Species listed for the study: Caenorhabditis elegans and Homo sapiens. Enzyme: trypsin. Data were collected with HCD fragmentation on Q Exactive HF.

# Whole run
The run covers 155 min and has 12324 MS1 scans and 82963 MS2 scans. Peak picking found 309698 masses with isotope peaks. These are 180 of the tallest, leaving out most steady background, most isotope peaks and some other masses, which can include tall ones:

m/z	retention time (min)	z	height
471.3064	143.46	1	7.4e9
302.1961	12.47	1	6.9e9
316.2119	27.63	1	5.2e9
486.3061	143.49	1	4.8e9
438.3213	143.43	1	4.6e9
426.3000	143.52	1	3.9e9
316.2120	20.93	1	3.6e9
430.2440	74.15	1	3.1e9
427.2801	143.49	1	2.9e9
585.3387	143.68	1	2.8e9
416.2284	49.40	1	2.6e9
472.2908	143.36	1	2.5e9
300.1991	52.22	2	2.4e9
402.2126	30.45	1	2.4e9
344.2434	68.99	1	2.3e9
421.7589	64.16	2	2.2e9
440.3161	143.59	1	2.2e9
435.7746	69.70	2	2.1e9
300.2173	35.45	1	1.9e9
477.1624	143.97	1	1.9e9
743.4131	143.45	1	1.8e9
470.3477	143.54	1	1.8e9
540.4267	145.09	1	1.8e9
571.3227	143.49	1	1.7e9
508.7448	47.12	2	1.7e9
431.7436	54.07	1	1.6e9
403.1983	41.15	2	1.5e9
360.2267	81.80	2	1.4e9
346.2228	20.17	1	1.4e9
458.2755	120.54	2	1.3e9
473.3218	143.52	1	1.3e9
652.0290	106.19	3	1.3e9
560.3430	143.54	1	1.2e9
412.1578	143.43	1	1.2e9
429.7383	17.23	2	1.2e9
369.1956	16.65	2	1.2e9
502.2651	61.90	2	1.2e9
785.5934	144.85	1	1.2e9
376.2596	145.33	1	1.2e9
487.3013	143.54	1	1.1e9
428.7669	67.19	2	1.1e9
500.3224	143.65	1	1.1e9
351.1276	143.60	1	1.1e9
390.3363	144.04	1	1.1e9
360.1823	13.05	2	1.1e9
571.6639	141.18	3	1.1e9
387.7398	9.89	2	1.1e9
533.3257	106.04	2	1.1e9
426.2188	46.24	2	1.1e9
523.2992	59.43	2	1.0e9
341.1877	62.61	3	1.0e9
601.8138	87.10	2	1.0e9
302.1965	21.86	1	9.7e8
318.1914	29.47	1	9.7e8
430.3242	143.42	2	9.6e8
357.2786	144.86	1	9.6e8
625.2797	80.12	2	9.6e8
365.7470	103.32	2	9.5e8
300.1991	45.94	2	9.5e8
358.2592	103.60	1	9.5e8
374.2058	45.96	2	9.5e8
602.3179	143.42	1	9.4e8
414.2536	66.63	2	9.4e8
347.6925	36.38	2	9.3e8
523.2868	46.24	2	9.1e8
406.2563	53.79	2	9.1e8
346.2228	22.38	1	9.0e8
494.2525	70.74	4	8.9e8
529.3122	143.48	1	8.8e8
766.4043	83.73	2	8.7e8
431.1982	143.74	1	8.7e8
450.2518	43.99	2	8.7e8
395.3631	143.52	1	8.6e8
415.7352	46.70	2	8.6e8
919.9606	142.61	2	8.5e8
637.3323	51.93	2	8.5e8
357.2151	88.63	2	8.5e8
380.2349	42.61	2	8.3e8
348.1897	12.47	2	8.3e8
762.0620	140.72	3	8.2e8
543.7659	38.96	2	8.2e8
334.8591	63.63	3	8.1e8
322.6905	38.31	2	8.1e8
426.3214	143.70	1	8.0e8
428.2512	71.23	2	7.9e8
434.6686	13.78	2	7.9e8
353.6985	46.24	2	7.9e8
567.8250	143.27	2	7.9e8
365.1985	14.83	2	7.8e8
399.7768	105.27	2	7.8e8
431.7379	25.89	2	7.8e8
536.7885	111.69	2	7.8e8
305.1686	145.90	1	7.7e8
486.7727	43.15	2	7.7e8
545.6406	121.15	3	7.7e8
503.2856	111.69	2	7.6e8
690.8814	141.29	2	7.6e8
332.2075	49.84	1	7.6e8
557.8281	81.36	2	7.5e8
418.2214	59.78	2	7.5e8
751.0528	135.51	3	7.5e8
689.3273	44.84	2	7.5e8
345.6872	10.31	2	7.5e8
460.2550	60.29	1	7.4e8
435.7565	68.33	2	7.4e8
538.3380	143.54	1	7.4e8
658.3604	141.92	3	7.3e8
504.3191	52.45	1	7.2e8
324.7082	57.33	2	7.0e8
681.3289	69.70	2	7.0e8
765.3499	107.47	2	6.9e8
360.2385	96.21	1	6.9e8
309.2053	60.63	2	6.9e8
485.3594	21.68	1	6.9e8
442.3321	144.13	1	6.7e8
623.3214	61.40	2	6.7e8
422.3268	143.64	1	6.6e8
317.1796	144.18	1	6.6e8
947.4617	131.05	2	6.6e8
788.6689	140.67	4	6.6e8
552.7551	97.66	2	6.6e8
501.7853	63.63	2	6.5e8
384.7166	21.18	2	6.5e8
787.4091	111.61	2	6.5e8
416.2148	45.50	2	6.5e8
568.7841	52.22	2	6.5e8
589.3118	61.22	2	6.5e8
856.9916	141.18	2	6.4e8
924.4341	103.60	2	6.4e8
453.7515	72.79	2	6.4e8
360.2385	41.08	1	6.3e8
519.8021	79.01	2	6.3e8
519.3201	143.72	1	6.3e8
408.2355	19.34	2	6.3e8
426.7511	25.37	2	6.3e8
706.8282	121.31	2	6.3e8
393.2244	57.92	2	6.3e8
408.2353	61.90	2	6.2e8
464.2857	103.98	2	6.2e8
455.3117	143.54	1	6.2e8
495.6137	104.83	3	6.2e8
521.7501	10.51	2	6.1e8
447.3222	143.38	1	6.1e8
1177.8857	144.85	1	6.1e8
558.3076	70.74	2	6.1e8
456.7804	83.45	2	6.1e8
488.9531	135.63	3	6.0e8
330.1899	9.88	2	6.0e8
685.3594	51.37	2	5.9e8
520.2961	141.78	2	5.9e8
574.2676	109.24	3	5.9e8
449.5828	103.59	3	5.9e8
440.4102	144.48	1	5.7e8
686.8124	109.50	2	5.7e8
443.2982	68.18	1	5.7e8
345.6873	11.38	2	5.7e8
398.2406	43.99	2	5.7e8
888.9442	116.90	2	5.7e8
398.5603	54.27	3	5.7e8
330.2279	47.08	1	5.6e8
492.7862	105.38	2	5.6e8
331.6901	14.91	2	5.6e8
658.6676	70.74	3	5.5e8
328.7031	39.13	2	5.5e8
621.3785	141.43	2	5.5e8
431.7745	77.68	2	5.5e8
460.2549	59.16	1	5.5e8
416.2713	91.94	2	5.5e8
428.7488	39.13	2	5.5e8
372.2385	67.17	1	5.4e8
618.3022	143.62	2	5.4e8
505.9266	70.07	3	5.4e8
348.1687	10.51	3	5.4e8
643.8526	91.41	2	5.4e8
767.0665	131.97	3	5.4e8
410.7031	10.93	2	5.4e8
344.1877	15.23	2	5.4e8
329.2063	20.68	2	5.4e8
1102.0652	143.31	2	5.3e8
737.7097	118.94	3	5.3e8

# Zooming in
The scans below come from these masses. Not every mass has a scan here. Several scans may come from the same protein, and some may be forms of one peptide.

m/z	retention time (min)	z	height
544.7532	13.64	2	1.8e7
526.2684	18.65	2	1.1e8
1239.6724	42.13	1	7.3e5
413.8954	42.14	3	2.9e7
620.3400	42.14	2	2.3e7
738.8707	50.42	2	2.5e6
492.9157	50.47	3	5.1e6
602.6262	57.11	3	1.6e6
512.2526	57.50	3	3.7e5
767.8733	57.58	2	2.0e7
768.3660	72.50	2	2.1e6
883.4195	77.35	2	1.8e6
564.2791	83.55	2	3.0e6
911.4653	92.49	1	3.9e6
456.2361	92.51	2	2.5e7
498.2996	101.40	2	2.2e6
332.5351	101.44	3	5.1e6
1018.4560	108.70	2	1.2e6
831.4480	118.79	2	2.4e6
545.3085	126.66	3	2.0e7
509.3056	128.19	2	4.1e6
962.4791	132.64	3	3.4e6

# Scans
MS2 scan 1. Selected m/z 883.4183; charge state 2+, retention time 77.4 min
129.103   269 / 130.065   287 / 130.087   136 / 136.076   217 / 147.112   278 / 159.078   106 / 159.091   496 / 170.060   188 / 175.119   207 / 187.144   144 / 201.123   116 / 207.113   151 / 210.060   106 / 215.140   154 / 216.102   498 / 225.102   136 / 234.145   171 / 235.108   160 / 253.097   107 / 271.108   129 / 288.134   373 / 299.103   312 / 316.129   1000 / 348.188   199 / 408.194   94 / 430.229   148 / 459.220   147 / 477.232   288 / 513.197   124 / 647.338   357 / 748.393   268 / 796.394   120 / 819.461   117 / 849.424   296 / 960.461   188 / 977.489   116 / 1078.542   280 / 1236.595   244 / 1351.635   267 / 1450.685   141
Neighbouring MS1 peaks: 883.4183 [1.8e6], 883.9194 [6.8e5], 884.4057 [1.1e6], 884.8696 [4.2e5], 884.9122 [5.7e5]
Sequence: WEVDGTTQTTGIENSK - 0.99
Interpreted peaks:
129.103   269 y1-H2O / 130.065   287 ? / 130.087   136 y1-NH3 / 136.076   217 ? / 147.112   278 y1 / 159.078   106 internal GT / 159.091   496 immonium W / 170.060   188 ? / 175.119   207 ? / 187.144   144 ? / 201.123   116 ? / 207.113   151 ? / 210.060   106 ? / 215.140   154 ? / 216.102   498 ? / 225.102   136 ? / 234.145   171 y2 / 235.108   160 ? / 253.097   107 ? / 271.108   129 ? / 288.134   373 a2 / 299.103   312 ? / 316.129   1000 b2 / 348.188   199 y3 / 408.194   94 ? / 430.229   148 ? / 459.220   147 y4-H2O / 477.232   288 y4 / 513.197   124 ? / 647.338   357 y6 / 748.393   268 y7 / 796.394   120 ? / 819.461   117 ? / 849.424   296 y8 / 960.461   188 y9-NH3 / 977.489   116 y9 / 1078.542   280 y10 / 1236.595   244 y12 / 1351.635   267 y13 / 1450.685   141 y14

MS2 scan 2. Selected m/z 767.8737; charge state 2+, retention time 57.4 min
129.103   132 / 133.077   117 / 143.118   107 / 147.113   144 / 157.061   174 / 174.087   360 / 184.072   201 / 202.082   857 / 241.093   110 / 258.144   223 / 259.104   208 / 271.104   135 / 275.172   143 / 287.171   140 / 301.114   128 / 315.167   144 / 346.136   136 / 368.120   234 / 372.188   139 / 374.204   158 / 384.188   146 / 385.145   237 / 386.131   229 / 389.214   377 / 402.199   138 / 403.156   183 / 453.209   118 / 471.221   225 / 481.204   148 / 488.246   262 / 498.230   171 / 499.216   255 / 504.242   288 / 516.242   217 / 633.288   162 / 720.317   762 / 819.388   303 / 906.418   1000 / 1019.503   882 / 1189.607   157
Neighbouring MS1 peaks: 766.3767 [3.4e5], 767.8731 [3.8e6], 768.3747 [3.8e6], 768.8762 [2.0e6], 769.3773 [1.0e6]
Sequence: NSGSGIISVSEDNQK - 0.99
Source protein: Lupus La protein (ssb-1, O01806)
Interpreted peaks:
129.103   132 y1-H2O / 133.077   117 ? / 143.118   107 ? / 147.113   144 y1 / 157.061   174 ? / 174.087   360 a2 / 184.072   201 b2-H2O / 202.082   857 b2 / 241.093   110 b3-H2O / 258.144   223 y2-NH3 / 259.104   208 b3 / 271.104   135 ? / 275.172   143 y2 / 287.171   140 ? / 301.114   128 ? / 315.167   144 internal GSGI / 346.136   136 b4 / 368.120   234 ? / 372.188   139 y3-NH3 / 374.204   158 ? / 384.188   146 ? / 385.145   237 b5-H2O / 386.131   229 b5-NH3 / 389.214   377 y3 / 402.199   138 ? / 403.156   183 b5 / 453.209   118 ? / 471.221   225 ? / 481.204   148 ? / 488.246   262 a6 / 498.230   171 b6-H2O / 499.216   255 b6-NH3 / 504.242   288 y4 / 516.242   217 b6 / 633.288   162 y5 / 720.317   762 y6 / 819.388   303 y7 / 906.418   1000 y8 / 1019.503   882 y9 / 1189.607   157 y11

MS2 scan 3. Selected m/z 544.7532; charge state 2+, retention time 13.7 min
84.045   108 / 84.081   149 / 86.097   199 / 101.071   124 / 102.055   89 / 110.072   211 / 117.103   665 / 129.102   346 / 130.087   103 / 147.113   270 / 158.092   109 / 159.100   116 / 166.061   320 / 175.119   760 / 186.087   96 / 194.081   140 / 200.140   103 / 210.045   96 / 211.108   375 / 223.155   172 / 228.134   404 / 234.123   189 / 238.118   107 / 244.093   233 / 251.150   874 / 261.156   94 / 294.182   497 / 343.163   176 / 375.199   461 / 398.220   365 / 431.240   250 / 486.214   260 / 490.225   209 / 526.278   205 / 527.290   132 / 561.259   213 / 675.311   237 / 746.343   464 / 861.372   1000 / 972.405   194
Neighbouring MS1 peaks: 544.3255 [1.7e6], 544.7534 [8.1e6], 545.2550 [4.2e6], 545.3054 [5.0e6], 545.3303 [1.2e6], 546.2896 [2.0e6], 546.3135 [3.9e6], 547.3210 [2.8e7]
Sequence: VQDANADAER - 0.99
Source protein: Probable holocytochrome-c-type synthase (cchl-1, P53703)
Interpreted peaks:
84.045   108 immonium E-H2O / 84.081   149 ? / 86.097   199 ? / 101.071   124 immonium Q / 102.055   89 immonium E / 110.072   211 ? / 117.103   665 ? / 129.102   346 ? / 130.087   103 ? / 147.113   270 ? / 158.092   109 y1-NH3 / 159.100   116 ? / 166.061   320 ? / 175.119   760 y1 / 186.087   96 internal AN / 194.081   140 ? / 200.140   103 a2 / 210.045   96 ? / 211.108   375 b2-NH3 / 223.155   172 ? / 228.134   404 b2 / 234.123   189 ? / 238.118   107 ? / 244.093   233 internal QD / 251.150   874 ? / 261.156   94 ? / 294.182   497 ? / 343.163   176 b3 / 375.199   461 y3 / 398.220   365 ? / 431.240   250 ? / 486.214   260 y9-H2O 2+ / 490.225   209 y4 / 526.278   205 ? / 527.290   132 ? / 561.259   213 y5 / 675.311   237 y6 / 746.343   464 y7 / 861.372   1000 y8 / 972.405   194 y9-NH3

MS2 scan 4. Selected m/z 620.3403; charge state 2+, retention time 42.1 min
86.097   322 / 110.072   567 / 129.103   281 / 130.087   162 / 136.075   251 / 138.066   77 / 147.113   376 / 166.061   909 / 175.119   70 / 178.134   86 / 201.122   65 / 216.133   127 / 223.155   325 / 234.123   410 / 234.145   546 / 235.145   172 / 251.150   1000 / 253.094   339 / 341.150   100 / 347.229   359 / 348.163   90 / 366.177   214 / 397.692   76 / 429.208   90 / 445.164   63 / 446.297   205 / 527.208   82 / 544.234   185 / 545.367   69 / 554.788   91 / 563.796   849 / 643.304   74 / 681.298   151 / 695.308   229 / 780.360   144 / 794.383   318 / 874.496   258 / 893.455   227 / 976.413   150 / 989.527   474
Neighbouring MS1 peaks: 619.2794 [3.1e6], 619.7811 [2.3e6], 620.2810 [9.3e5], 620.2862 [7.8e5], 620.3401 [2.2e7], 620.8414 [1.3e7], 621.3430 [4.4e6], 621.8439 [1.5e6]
Sequence: IHDSGANVVLSK - 0.99
Source protein: T-complex protein 1 subunit eta (cct-7, Q9TZS5)
Interpreted peaks:
86.097   322 immonium L/I / 110.072   567 immonium H / 129.103   281 y1-H2O / 130.087   162 y1-NH3 / 136.075   251 ? / 138.066   77 ? / 147.113   376 y1 / 166.061   909 ? / 175.119   70 ? / 178.134   86 ? / 201.122   65 internal LS / 216.133   127 y2-H2O / 223.155   325 a2 / 234.123   410 ? / 234.145   546 y2 / 235.145   172 ? / 251.150   1000 b2 / 253.094   339 internal HD / 341.150   100 ? / 347.229   359 y3 / 348.163   90 ? / 366.177   214 b3 / 397.692   76 b8 2+ / 429.208   90 ? / 445.164   63 ? / 446.297   205 y4 / 527.208   82 ? / 544.234   185 ? / 545.367   69 y5 / 554.788   91 y11-H2O 2+ / 563.796   849 y11 2+ / 643.304   74 ? / 681.298   151 ? / 695.308   229 b7 / 780.360   144 ? / 794.383   318 b8 / 874.496   258 y9 / 893.455   227 b9 / 976.413   150 ? / 989.527   474 y10

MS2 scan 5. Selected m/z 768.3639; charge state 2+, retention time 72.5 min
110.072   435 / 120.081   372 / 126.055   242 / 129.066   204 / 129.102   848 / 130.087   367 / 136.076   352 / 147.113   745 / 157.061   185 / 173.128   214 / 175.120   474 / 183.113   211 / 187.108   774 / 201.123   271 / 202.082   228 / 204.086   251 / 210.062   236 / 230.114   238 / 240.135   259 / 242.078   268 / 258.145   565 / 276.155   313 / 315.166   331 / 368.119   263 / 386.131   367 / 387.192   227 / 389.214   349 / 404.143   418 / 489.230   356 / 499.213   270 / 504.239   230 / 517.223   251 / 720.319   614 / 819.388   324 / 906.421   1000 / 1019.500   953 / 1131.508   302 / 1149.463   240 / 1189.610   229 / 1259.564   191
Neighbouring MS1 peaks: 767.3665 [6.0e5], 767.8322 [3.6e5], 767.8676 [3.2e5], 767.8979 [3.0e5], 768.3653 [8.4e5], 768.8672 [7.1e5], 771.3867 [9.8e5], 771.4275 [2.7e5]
Relative to scan 2, the neutral mass is about 0.98 Da heavier. Shared peaks include scan 2's y1, y3, y4, y6, y7, y8, y9 and y11. Shifted by that mass: scan 2's b5 to 404.143, b6 to 517.223.
Sequence: N[+0.9840]SGSGIISVSEDNQK - 0.95
Source protein: Lupus La protein (ssb-1, O01806)
Interpreted peaks:
110.072   435 ? / 120.081   372 ? / 126.055   242 ? / 129.066   204 ? / 129.102   848 y1-H2O / 130.087   367 y1-NH3 / 136.076   352 ? / 147.113   745 y1 / 157.061   185 ? / 173.128   214 internal IS-CO / 175.120   474 ? / 183.113   211 internal IS-H2O / 187.108   774 internal SV / 201.123   271 internal IS / 202.082   228 internal GSG / 204.086   251 ? / 210.062   236 ? / 230.114   238 ? / 240.135   259 ? / 242.078   268 b3-H2O / 258.145   565 y2-NH3 / 276.155   313 ? / 315.166   331 internal GSGI / 368.119   263 ? / 386.131   367 b5-H2O / 387.192   227 ? / 389.214   349 y3 / 404.143   418 b5 / 489.230   356 a6 / 499.213   270 b6-H2O / 504.239   230 y4 / 517.223   251 b6 / 720.319   614 y6 / 819.388   324 y7 / 906.421   1000 y8 / 1019.500   953 y9 / 1131.508   302 ? / 1149.463   240 ? / 1189.610   229 y11 / 1259.564   191 ?

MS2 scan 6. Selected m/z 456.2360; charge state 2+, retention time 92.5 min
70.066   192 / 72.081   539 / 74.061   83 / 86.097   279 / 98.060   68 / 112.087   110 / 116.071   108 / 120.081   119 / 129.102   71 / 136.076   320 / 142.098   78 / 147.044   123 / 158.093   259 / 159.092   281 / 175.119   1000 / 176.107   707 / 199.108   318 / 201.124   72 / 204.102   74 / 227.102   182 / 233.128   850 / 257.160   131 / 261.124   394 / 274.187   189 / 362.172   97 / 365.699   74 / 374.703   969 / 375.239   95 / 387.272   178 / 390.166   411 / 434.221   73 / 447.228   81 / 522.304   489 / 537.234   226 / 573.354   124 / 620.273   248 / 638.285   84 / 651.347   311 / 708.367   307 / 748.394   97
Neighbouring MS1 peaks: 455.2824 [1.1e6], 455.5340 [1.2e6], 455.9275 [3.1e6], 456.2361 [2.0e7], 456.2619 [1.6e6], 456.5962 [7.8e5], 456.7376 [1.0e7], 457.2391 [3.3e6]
Sequence: YPQ[+0.9840]FISR - 0.98
Source protein: 4-aminobutyrate aminotransferase, mitochondrial (ABAT, P80404, Homo sapiens)
Interpreted peaks:
70.066   192 immonium P / 72.081   539 ? / 74.061   83 ? / 86.097   279 immonium L/I / 98.060   68 ? / 112.087   110 immonium R-NH3 / 116.071   108 ? / 120.081   119 immonium F / 129.102   71 ? / 136.076   320 immonium Y / 142.098   78 ? / 147.044   123 ? / 158.093   259 y1-NH3 / 159.092   281 ? / 175.119   1000 y1 / 176.107   707 ? / 199.108   318 internal PQ[+0.9840]-CO / 201.124   72 internal IS / 204.102   74 ? / 227.102   182 internal PQ[+0.9840] / 233.128   850 a2 / 257.160   131 ? / 261.124   394 b2 / 274.187   189 ? / 362.172   97 a3 / 365.699   74 y6-H2O 2+ / 374.703   969 y6 2+ / 375.239   95 y3 / 387.272   178 ? / 390.166   411 b3 / 434.221   73 ? / 447.228   81 parent-H2O 2+ / 522.304   489 y4 / 537.234   226 b4 / 573.354   124 ? / 620.273   248 ? / 638.285   84 ? / 651.347   311 y5 / 708.367   307 ? / 748.394   97 y6

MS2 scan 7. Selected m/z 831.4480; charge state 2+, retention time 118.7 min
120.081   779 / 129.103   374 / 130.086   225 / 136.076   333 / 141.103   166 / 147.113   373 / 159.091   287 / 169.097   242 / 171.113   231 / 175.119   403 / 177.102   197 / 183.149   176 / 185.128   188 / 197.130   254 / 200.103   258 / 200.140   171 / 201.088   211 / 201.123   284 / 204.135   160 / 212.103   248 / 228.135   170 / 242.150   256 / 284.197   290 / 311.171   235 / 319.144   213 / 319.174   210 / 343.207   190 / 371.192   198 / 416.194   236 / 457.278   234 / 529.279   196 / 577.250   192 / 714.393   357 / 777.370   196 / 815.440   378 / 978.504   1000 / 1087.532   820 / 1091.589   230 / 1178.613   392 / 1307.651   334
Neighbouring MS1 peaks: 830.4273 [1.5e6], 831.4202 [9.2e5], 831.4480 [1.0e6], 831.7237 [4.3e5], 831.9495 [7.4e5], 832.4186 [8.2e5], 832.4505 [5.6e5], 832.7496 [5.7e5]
Sequence: LGLAESIYTGTVNPAR - 0.99
Source protein: Chondroitin sulfate proteoglycan 4 (cpg-24, Q8WSN8)
Interpreted peaks:
120.081   779 ? / 129.103   374 ? / 130.086   225 ? / 136.076   333 immonium Y / 141.103   166 ? / 147.113   373 ? / 159.091   287 ? / 169.097   242 ? / 171.113   231 b2 / 175.119   403 y1 / 177.102   197 ? / 183.149   176 ? / 185.128   188 ? / 197.130   254 ? / 200.103   258 ? / 200.140   171 ? / 201.088   211 ? / 201.123   284 ? / 204.135   160 ? / 212.103   248 ? / 228.135   170 ? / 242.150   256 internal GLA / 284.197   290 b3 / 311.171   235 internal VNP / 319.144   213 ? / 319.174   210 ? / 343.207   190 y3 / 371.192   198 internal GLAE / 416.194   236 ? / 457.278   234 ? / 529.279   196 ? / 577.250   192 ? / 714.393   357 y7 / 777.370   196 ? / 815.440   378 y8 / 978.504   1000 y9 / 1087.532   820 ? / 1091.589   230 y10 / 1178.613   392 y11 / 1307.651   334 y12

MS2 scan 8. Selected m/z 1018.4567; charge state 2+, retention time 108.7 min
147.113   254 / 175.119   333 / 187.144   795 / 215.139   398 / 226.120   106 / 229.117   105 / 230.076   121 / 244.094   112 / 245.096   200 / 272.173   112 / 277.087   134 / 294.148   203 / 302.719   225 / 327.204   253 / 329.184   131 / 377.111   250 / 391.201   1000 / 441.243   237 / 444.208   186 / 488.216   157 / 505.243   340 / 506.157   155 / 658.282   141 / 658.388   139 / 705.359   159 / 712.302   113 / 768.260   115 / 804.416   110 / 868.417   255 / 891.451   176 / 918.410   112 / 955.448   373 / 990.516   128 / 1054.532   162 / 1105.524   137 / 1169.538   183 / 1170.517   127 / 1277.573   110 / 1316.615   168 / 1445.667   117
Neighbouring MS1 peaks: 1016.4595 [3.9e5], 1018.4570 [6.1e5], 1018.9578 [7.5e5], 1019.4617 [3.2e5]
Sequence: TINDM[+15.9949]EFDVSYTVNPM[+15.9949]K - 0.99
Source protein: Chondroitin sulfate proteoglycan 4 (cpg-24, Q8WSN8)
Interpreted peaks:
147.113   254 y1 / 175.119   333 ? / 187.144   795 a2 / 215.139   398 b2 / 226.120   106 ? / 229.117   105 ? / 230.076   121 internal ND / 244.094   112 ? / 245.096   200 internal PM[+15.9949] / 272.173   112 ? / 277.087   134 internal M[+15.9949]E / 294.148   203 y2 / 302.719   225 ? / 327.204   253 y3-CH4SO / 329.184   131 b3 / 377.111   250 internal NDM[+15.9949] / 391.201   1000 y3 / 441.243   237 y4-CH4SO / 444.208   186 b4 / 488.216   157 y4-NH3 / 505.243   340 y4 / 506.157   155 internal NDM[+15.9949]E / 658.282   141 ? / 658.388   139 ? / 705.359   159 y6 / 712.302   113 ? / 768.260   115 ? / 804.416   110 ? / 868.417   255 y7 / 891.451   176 y8-CH4SO / 918.410   112 ? / 955.448   373 y8 / 990.516   128 ? / 1054.532   162 y9 / 1105.524   137 ? / 1169.538   183 y10 / 1170.517   127 ? / 1277.573   110 ? / 1316.615   168 y11 / 1445.667   117 y12

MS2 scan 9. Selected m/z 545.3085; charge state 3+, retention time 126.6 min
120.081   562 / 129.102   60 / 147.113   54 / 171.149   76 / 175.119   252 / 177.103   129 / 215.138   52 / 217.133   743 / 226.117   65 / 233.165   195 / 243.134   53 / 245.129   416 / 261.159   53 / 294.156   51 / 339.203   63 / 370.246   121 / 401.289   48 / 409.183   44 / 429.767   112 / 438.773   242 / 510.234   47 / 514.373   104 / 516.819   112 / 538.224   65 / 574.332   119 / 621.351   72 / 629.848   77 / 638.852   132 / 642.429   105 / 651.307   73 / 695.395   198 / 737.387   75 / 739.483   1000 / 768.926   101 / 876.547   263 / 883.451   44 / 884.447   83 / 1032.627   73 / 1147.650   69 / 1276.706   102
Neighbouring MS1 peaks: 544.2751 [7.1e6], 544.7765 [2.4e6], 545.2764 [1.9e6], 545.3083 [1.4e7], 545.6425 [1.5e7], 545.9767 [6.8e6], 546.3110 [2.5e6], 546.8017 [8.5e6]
Sequence: PFIEDGVHPQLLIR - 0.99
Source protein: T-complex protein 1 subunit eta (cct-7, Q9TZS5)
Interpreted peaks:
120.081   562 immonium F / 129.102   60 ? / 147.113   54 ? / 171.149   76 ? / 175.119   252 y1 / 177.103   129 ? / 215.138   52 internal IE-CO / 217.133   743 a2 / 226.117   65 internal PQ / 233.165   195 internal FI-CO / 243.134   53 internal IE / 245.129   416 b2 / 261.159   53 internal FI / 294.156   51 internal GVH / 339.203   63 internal PQL / 370.246   121 y6 2+ / 401.289   48 y3 / 409.183   44 internal DGVH / 429.767   112 ? / 438.773   242 y7 2+ / 510.234   47 ? / 514.373   104 y4 / 516.819   112 y9 2+ / 538.224   65 ? / 574.332   119 y10 2+ / 621.351   72 ? / 629.848   77 y11-H2O 2+ / 638.852   132 y11 2+ / 642.429   105 y5 / 651.307   73 ? / 695.395   198 y12 2+ / 737.387   75 ? / 739.483   1000 y6 / 768.926   101 y13 2+ / 876.547   263 y7 / 883.451   44 ? / 884.447   83 ? / 1032.627   73 y9 / 1147.650   69 y10 / 1276.706   102 y11

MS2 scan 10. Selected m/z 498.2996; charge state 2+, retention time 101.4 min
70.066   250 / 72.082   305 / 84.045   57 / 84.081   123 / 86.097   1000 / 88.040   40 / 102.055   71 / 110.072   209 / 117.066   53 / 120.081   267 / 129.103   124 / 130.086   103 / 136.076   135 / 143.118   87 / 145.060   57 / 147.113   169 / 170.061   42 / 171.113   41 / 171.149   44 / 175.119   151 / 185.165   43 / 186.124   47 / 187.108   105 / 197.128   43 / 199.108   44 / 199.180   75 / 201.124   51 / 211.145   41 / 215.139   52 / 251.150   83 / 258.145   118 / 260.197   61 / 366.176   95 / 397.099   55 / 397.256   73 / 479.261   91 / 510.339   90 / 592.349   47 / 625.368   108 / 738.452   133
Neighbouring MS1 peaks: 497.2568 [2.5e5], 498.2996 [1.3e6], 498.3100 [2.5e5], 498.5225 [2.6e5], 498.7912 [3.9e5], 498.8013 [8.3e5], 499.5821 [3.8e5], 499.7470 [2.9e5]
Sequence: SGLLDIHLK - 0.99
Source protein: Chondroitin sulfate proteoglycan 4 (cpg-24, Q8WSN8)
Interpreted peaks:
70.066   250 ? / 72.082   305 ? / 84.045   57 ? / 84.081   123 immonium K-NH3 / 86.097   1000 immonium L/I / 88.040   40 immonium D / 102.055   71 ? / 110.072   209 immonium H / 117.066   53 a2 / 120.081   267 ? / 129.103   124 y1-H2O / 130.086   103 y1-NH3 / 136.076   135 ? / 143.118   87 internal GL-CO / 145.060   57 b2 / 147.113   169 y1 / 170.061   42 ? / 171.113   41 internal GL / 171.149   44 ? / 175.119   151 ? / 185.165   43 ? / 186.124   47 ? / 187.108   105 ? / 197.128   43 ? / 199.108   44 ? / 199.180   75 ? / 201.124   51 ? / 211.145   41 ? / 215.139   52 ? / 251.150   83 internal IH / 258.145   118 b3 / 260.197   61 y2 / 366.176   95 internal DIH / 397.099   55 ? / 397.256   73 y3 / 479.261   91 internal LDIH / 510.339   90 y4 / 592.349   47 ? / 625.368   108 y5 / 738.452   133 y6

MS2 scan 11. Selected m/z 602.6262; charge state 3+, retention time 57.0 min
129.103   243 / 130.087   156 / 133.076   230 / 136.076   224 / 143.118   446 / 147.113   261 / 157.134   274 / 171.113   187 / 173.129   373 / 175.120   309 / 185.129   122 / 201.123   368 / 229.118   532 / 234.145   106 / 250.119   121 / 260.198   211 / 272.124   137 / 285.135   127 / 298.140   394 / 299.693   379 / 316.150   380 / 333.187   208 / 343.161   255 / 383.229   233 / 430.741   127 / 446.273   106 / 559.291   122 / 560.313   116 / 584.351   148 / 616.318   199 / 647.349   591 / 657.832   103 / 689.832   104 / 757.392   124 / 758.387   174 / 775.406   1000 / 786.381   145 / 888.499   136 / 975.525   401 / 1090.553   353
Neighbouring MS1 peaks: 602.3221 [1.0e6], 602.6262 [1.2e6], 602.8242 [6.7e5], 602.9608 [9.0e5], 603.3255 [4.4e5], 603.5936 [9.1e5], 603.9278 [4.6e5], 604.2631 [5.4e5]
Sequence: AVEQM[+15.9949]NGAEFN[+0.9840]GRPLR - 0.90
Source protein: RRM domain-containing protein (rbm-3.1, O45712)
Interpreted peaks:
129.103   243 ? / 130.087   156 ? / 133.076   230 ? / 136.076   224 ? / 143.118   446 a2 / 147.113   261 ? / 157.134   274 ? / 171.113   187 b2 / 173.129   373 ? / 175.120   309 y1 / 185.129   122 ? / 201.123   368 ? / 229.118   532 ? / 234.145   106 ? / 250.119   121 ? / 260.198   211 ? / 272.124   137 ? / 285.135   127 ? / 298.140   394 ? / 299.693   379 y5 2+ / 316.150   380 ? / 333.187   208 ? / 343.161   255 ? / 383.229   233 ? / 430.741   127 y7 2+ / 446.273   106 ? / 559.291   122 y10 2+ / 560.313   116 ? / 584.351   148 ? / 616.318   199 y11 2+ / 647.349   591 ? / 657.832   103 y12-CH4SO 2+ / 689.832   104 y12 2+ / 757.392   124 ? / 758.387   174 ? / 775.406   1000 ? / 786.381   145 ? / 888.499   136 ? / 975.525   401 ? / 1090.553   353 ?

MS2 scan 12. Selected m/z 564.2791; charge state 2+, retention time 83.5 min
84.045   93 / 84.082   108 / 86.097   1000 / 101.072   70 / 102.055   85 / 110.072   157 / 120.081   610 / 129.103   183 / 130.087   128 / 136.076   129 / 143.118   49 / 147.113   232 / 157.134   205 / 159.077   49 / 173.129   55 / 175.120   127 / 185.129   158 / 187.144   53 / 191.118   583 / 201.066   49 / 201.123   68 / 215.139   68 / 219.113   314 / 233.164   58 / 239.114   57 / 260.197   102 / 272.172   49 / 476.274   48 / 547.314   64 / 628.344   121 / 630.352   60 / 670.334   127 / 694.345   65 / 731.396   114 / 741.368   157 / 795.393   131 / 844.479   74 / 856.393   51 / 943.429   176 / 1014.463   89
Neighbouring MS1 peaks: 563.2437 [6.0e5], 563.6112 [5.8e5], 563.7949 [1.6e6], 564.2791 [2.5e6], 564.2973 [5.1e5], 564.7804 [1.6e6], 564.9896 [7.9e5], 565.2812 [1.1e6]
Sequence: IASDAGGFFSR - 0.99
Source protein: SH3 domain-containing GRB2-like protein B1 (CELE_F35A5.8, Q20005)
Interpreted peaks:
84.045   93 ? / 84.082   108 ? / 86.097   1000 immonium L/I / 101.072   70 ? / 102.055   85 ? / 110.072   157 ? / 120.081   610 immonium F / 129.103   183 ? / 130.087   128 ? / 136.076   129 ? / 143.118   49 ? / 147.113   232 ? / 157.134   205 a2 / 159.077   49 internal AS / 173.129   55 ? / 175.120   127 y1 / 185.129   158 b2 / 187.144   53 ? / 191.118   583 ? / 201.066   49 ? / 201.123   68 ? / 215.139   68 ? / 219.113   314 ? / 233.164   58 ? / 239.114   57 ? / 260.197   102 ? / 272.172   49 ? / 476.274   48 ? / 547.314   64 ? / 628.344   121 ? / 630.352   60 ? / 670.334   127 y6 / 694.345   65 ? / 731.396   114 ? / 741.368   157 y7 / 795.393   131 ? / 844.479   74 ? / 856.393   51 y8 / 943.429   176 y9 / 1014.463   89 y10

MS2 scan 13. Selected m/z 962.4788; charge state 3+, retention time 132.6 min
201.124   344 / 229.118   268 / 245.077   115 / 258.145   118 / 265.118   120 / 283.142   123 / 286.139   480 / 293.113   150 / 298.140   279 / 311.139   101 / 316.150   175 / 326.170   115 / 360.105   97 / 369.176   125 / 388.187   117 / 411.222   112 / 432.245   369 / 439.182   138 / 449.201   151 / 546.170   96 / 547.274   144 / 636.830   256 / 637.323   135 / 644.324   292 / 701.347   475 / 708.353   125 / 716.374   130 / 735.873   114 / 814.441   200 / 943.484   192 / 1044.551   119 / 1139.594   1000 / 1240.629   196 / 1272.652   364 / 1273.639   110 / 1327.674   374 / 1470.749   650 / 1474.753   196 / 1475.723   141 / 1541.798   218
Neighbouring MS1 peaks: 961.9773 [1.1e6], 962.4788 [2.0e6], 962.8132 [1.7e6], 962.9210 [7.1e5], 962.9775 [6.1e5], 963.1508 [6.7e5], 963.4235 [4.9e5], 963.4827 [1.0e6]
Sequence: DLSLAQNASTNTQAPTPMGSLAHQIYR - 0.90
Source protein: Probable 3-hydroxyisobutyrate dehydrogenase, mitochondrial (B0250.5, Q9XTI0)
Interpreted peaks:
201.124   344 a2 / 229.118   268 b2 / 245.077   115 ? / 258.145   118 internal GSL / 265.118   120 ? / 283.142   123 ? / 286.139   480 ? / 293.113   150 ? / 298.140   279 b3-H2O / 311.139   101 ? / 316.150   175 b3 / 326.170   115 ? / 360.105   97 ? / 369.176   125 ? / 388.187   117 ? / 411.222   112 b4-H2O / 432.245   369 ? / 439.182   138 ? / 449.201   151 ? / 546.170   96 ? / 547.274   144 ? / 636.830   256 y11 2+ / 637.323   135 ? / 644.324   292 ? / 701.347   475 ? / 708.353   125 ? / 716.374   130 y5 / 735.873   114 y13 2+ / 814.441   200 ? / 943.484   192 ? / 1044.551   119 y9 / 1139.594   1000 ? / 1240.629   196 ? / 1272.652   364 y11 / 1273.639   110 ? / 1327.674   374 ? / 1470.749   650 y13 / 1474.753   196 ? / 1475.723   141 ? / 1541.798   218 y14

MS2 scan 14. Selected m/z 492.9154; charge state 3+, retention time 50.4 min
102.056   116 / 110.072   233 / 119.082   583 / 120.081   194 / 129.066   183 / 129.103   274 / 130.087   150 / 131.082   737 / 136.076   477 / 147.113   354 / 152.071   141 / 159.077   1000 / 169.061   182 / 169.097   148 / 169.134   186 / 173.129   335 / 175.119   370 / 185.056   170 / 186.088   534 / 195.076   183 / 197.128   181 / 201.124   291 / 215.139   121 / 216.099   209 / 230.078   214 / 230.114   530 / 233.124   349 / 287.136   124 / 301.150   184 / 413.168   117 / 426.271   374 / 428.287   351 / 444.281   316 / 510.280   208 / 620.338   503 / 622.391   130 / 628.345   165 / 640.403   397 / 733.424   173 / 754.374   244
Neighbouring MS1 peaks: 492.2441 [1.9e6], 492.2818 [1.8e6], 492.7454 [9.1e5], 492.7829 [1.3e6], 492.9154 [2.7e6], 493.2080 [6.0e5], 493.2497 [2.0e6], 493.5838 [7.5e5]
Sequence: DNEVANTLSETRK - 0.90
Source protein: Chondroitin sulfate proteoglycan 4 (cpg-24, Q8WSN8)
Interpreted peaks:
102.056   116 immonium E / 110.072   233 ? / 119.082   583 ? / 120.081   194 ? / 129.066   183 ? / 129.103   274 y1-H2O / 130.087   150 y1-NH3 / 131.082   737 ? / 136.076   477 ? / 147.113   354 y1 / 152.071   141 ? / 159.077   1000 ? / 169.061   182 ? / 169.097   148 ? / 169.134   186 ? / 173.129   335 ? / 175.119   370 ? / 185.056   170 ? / 186.088   534 ? / 195.076   183 ? / 197.128   181 ? / 201.124   291 ? / 215.139   121 ? / 216.099   209 ? / 230.078   214 b2 / 230.114   530 ? / 233.124   349 ? / 287.136   124 ? / 301.150   184 ? / 413.168   117 ? / 426.271   374 ? / 428.287   351 ? / 444.281   316 ? / 510.280   208 y9 2+ / 620.338   503 y5 / 622.391   130 ? / 628.345   165 ? / 640.403   397 ? / 733.424   173 y6 / 754.374   244 ?

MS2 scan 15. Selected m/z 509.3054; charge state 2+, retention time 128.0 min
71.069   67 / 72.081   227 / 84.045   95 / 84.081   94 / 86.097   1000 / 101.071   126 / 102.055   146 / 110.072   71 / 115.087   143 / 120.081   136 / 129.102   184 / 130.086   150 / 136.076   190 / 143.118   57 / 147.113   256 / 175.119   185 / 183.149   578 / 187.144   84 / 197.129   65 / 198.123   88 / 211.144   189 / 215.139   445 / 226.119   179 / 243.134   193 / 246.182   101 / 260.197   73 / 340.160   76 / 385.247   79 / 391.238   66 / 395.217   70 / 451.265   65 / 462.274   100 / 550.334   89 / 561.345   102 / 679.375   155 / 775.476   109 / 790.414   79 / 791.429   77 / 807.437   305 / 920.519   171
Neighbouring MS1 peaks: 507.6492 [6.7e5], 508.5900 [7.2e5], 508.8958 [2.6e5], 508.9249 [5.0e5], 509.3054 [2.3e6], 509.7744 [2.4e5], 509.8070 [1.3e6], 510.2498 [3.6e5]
Sequence: LETIVAMLK - 0.99
Source protein: Chondroitin sulfate proteoglycan 4 (cpg-24, Q8WSN8)
Interpreted peaks:
71.069   67 ? / 72.081   227 immonium V / 84.045   95 immonium E-H2O / 84.081   94 immonium K-NH3 / 86.097   1000 immonium L/I / 101.071   126 ? / 102.055   146 immonium E / 110.072   71 ? / 115.087   143 ? / 120.081   136 ? / 129.102   184 y1-H2O / 130.086   150 y1-NH3 / 136.076   190 ? / 143.118   57 ? / 147.113   256 y1 / 175.119   185 ? / 183.149   578 ? / 187.144   84 ? / 197.129   65 ? / 198.123   88 ? / 211.144   189 ? / 215.139   445 a2 / 226.119   179 ? / 243.134   193 b2 / 246.182   101 ? / 260.197   73 y2 / 340.160   76 ? / 385.247   79 internal TIVA / 391.238   66 y3 / 395.217   70 ? / 451.265   65 ? / 462.274   100 y4 / 550.334   89 ? / 561.345   102 y5 / 679.375   155 ? / 775.476   109 y7 / 790.414   79 ? / 791.429   77 ? / 807.437   305 ? / 920.519   171 ?

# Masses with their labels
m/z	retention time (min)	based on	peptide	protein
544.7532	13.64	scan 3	VQDANADAER	cchl-1
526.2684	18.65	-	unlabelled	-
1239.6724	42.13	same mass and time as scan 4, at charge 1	IHDSGANVVLSK	cct-7
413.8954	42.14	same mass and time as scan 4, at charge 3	IHDSGANVVLSK	cct-7
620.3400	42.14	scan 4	IHDSGANVVLSK	cct-7
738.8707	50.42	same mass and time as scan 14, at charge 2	DNEVANTLSETRK	cpg-24
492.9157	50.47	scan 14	DNEVANTLSETRK	cpg-24
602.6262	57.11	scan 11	AVEQM[+15.9949]NGAEFN[+0.9840]GRPLR	rbm-3.1
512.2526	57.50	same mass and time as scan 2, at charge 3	NSGSGIISVSEDNQK	ssb-1
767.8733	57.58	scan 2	NSGSGIISVSEDNQK	ssb-1
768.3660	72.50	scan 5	N[+0.9840]SGSGIISVSEDNQK	ssb-1
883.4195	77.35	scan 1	WEVDGTTQTTGIENSK	-
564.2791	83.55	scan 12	IASDAGGFFSR	SH3 domain-containing GRB2-like protein B1 (Q20005)
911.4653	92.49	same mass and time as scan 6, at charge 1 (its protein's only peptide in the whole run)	YPQ[+0.9840]FISR	ABAT (rests on one peptide)
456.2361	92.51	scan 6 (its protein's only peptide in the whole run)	YPQ[+0.9840]FISR	ABAT (rests on one peptide)
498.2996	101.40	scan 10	SGLLDIHLK	cpg-24
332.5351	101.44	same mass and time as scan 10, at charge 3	SGLLDIHLK	cpg-24
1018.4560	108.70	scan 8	TINDM[+15.9949]EFDVSYTVNPM[+15.9949]K	cpg-24
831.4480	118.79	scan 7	LGLAESIYTGTVNPAR	cpg-24
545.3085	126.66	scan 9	PFIEDGVHPQLLIR	cct-7
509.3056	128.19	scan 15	LETIVAMLK	cpg-24
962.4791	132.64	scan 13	DLSLAQNASTNTQAPTPMGSLAHQIYR	B0250.5

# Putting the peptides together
- Scans 4 and 9: 2 peptides of T-complex protein 1 subunit eta (cct-7, Q9TZS5). These scans cover residues 110-123 and 279-290 of its 535 residues.
- Scans 7, 8, 10, 14 and 15: 5 peptides of Chondroitin sulfate proteoglycan 4 (cpg-24, Q8WSN8). These scans cover residues 17-25, 83-98, 142-167 and 169-181 of its 201 residues.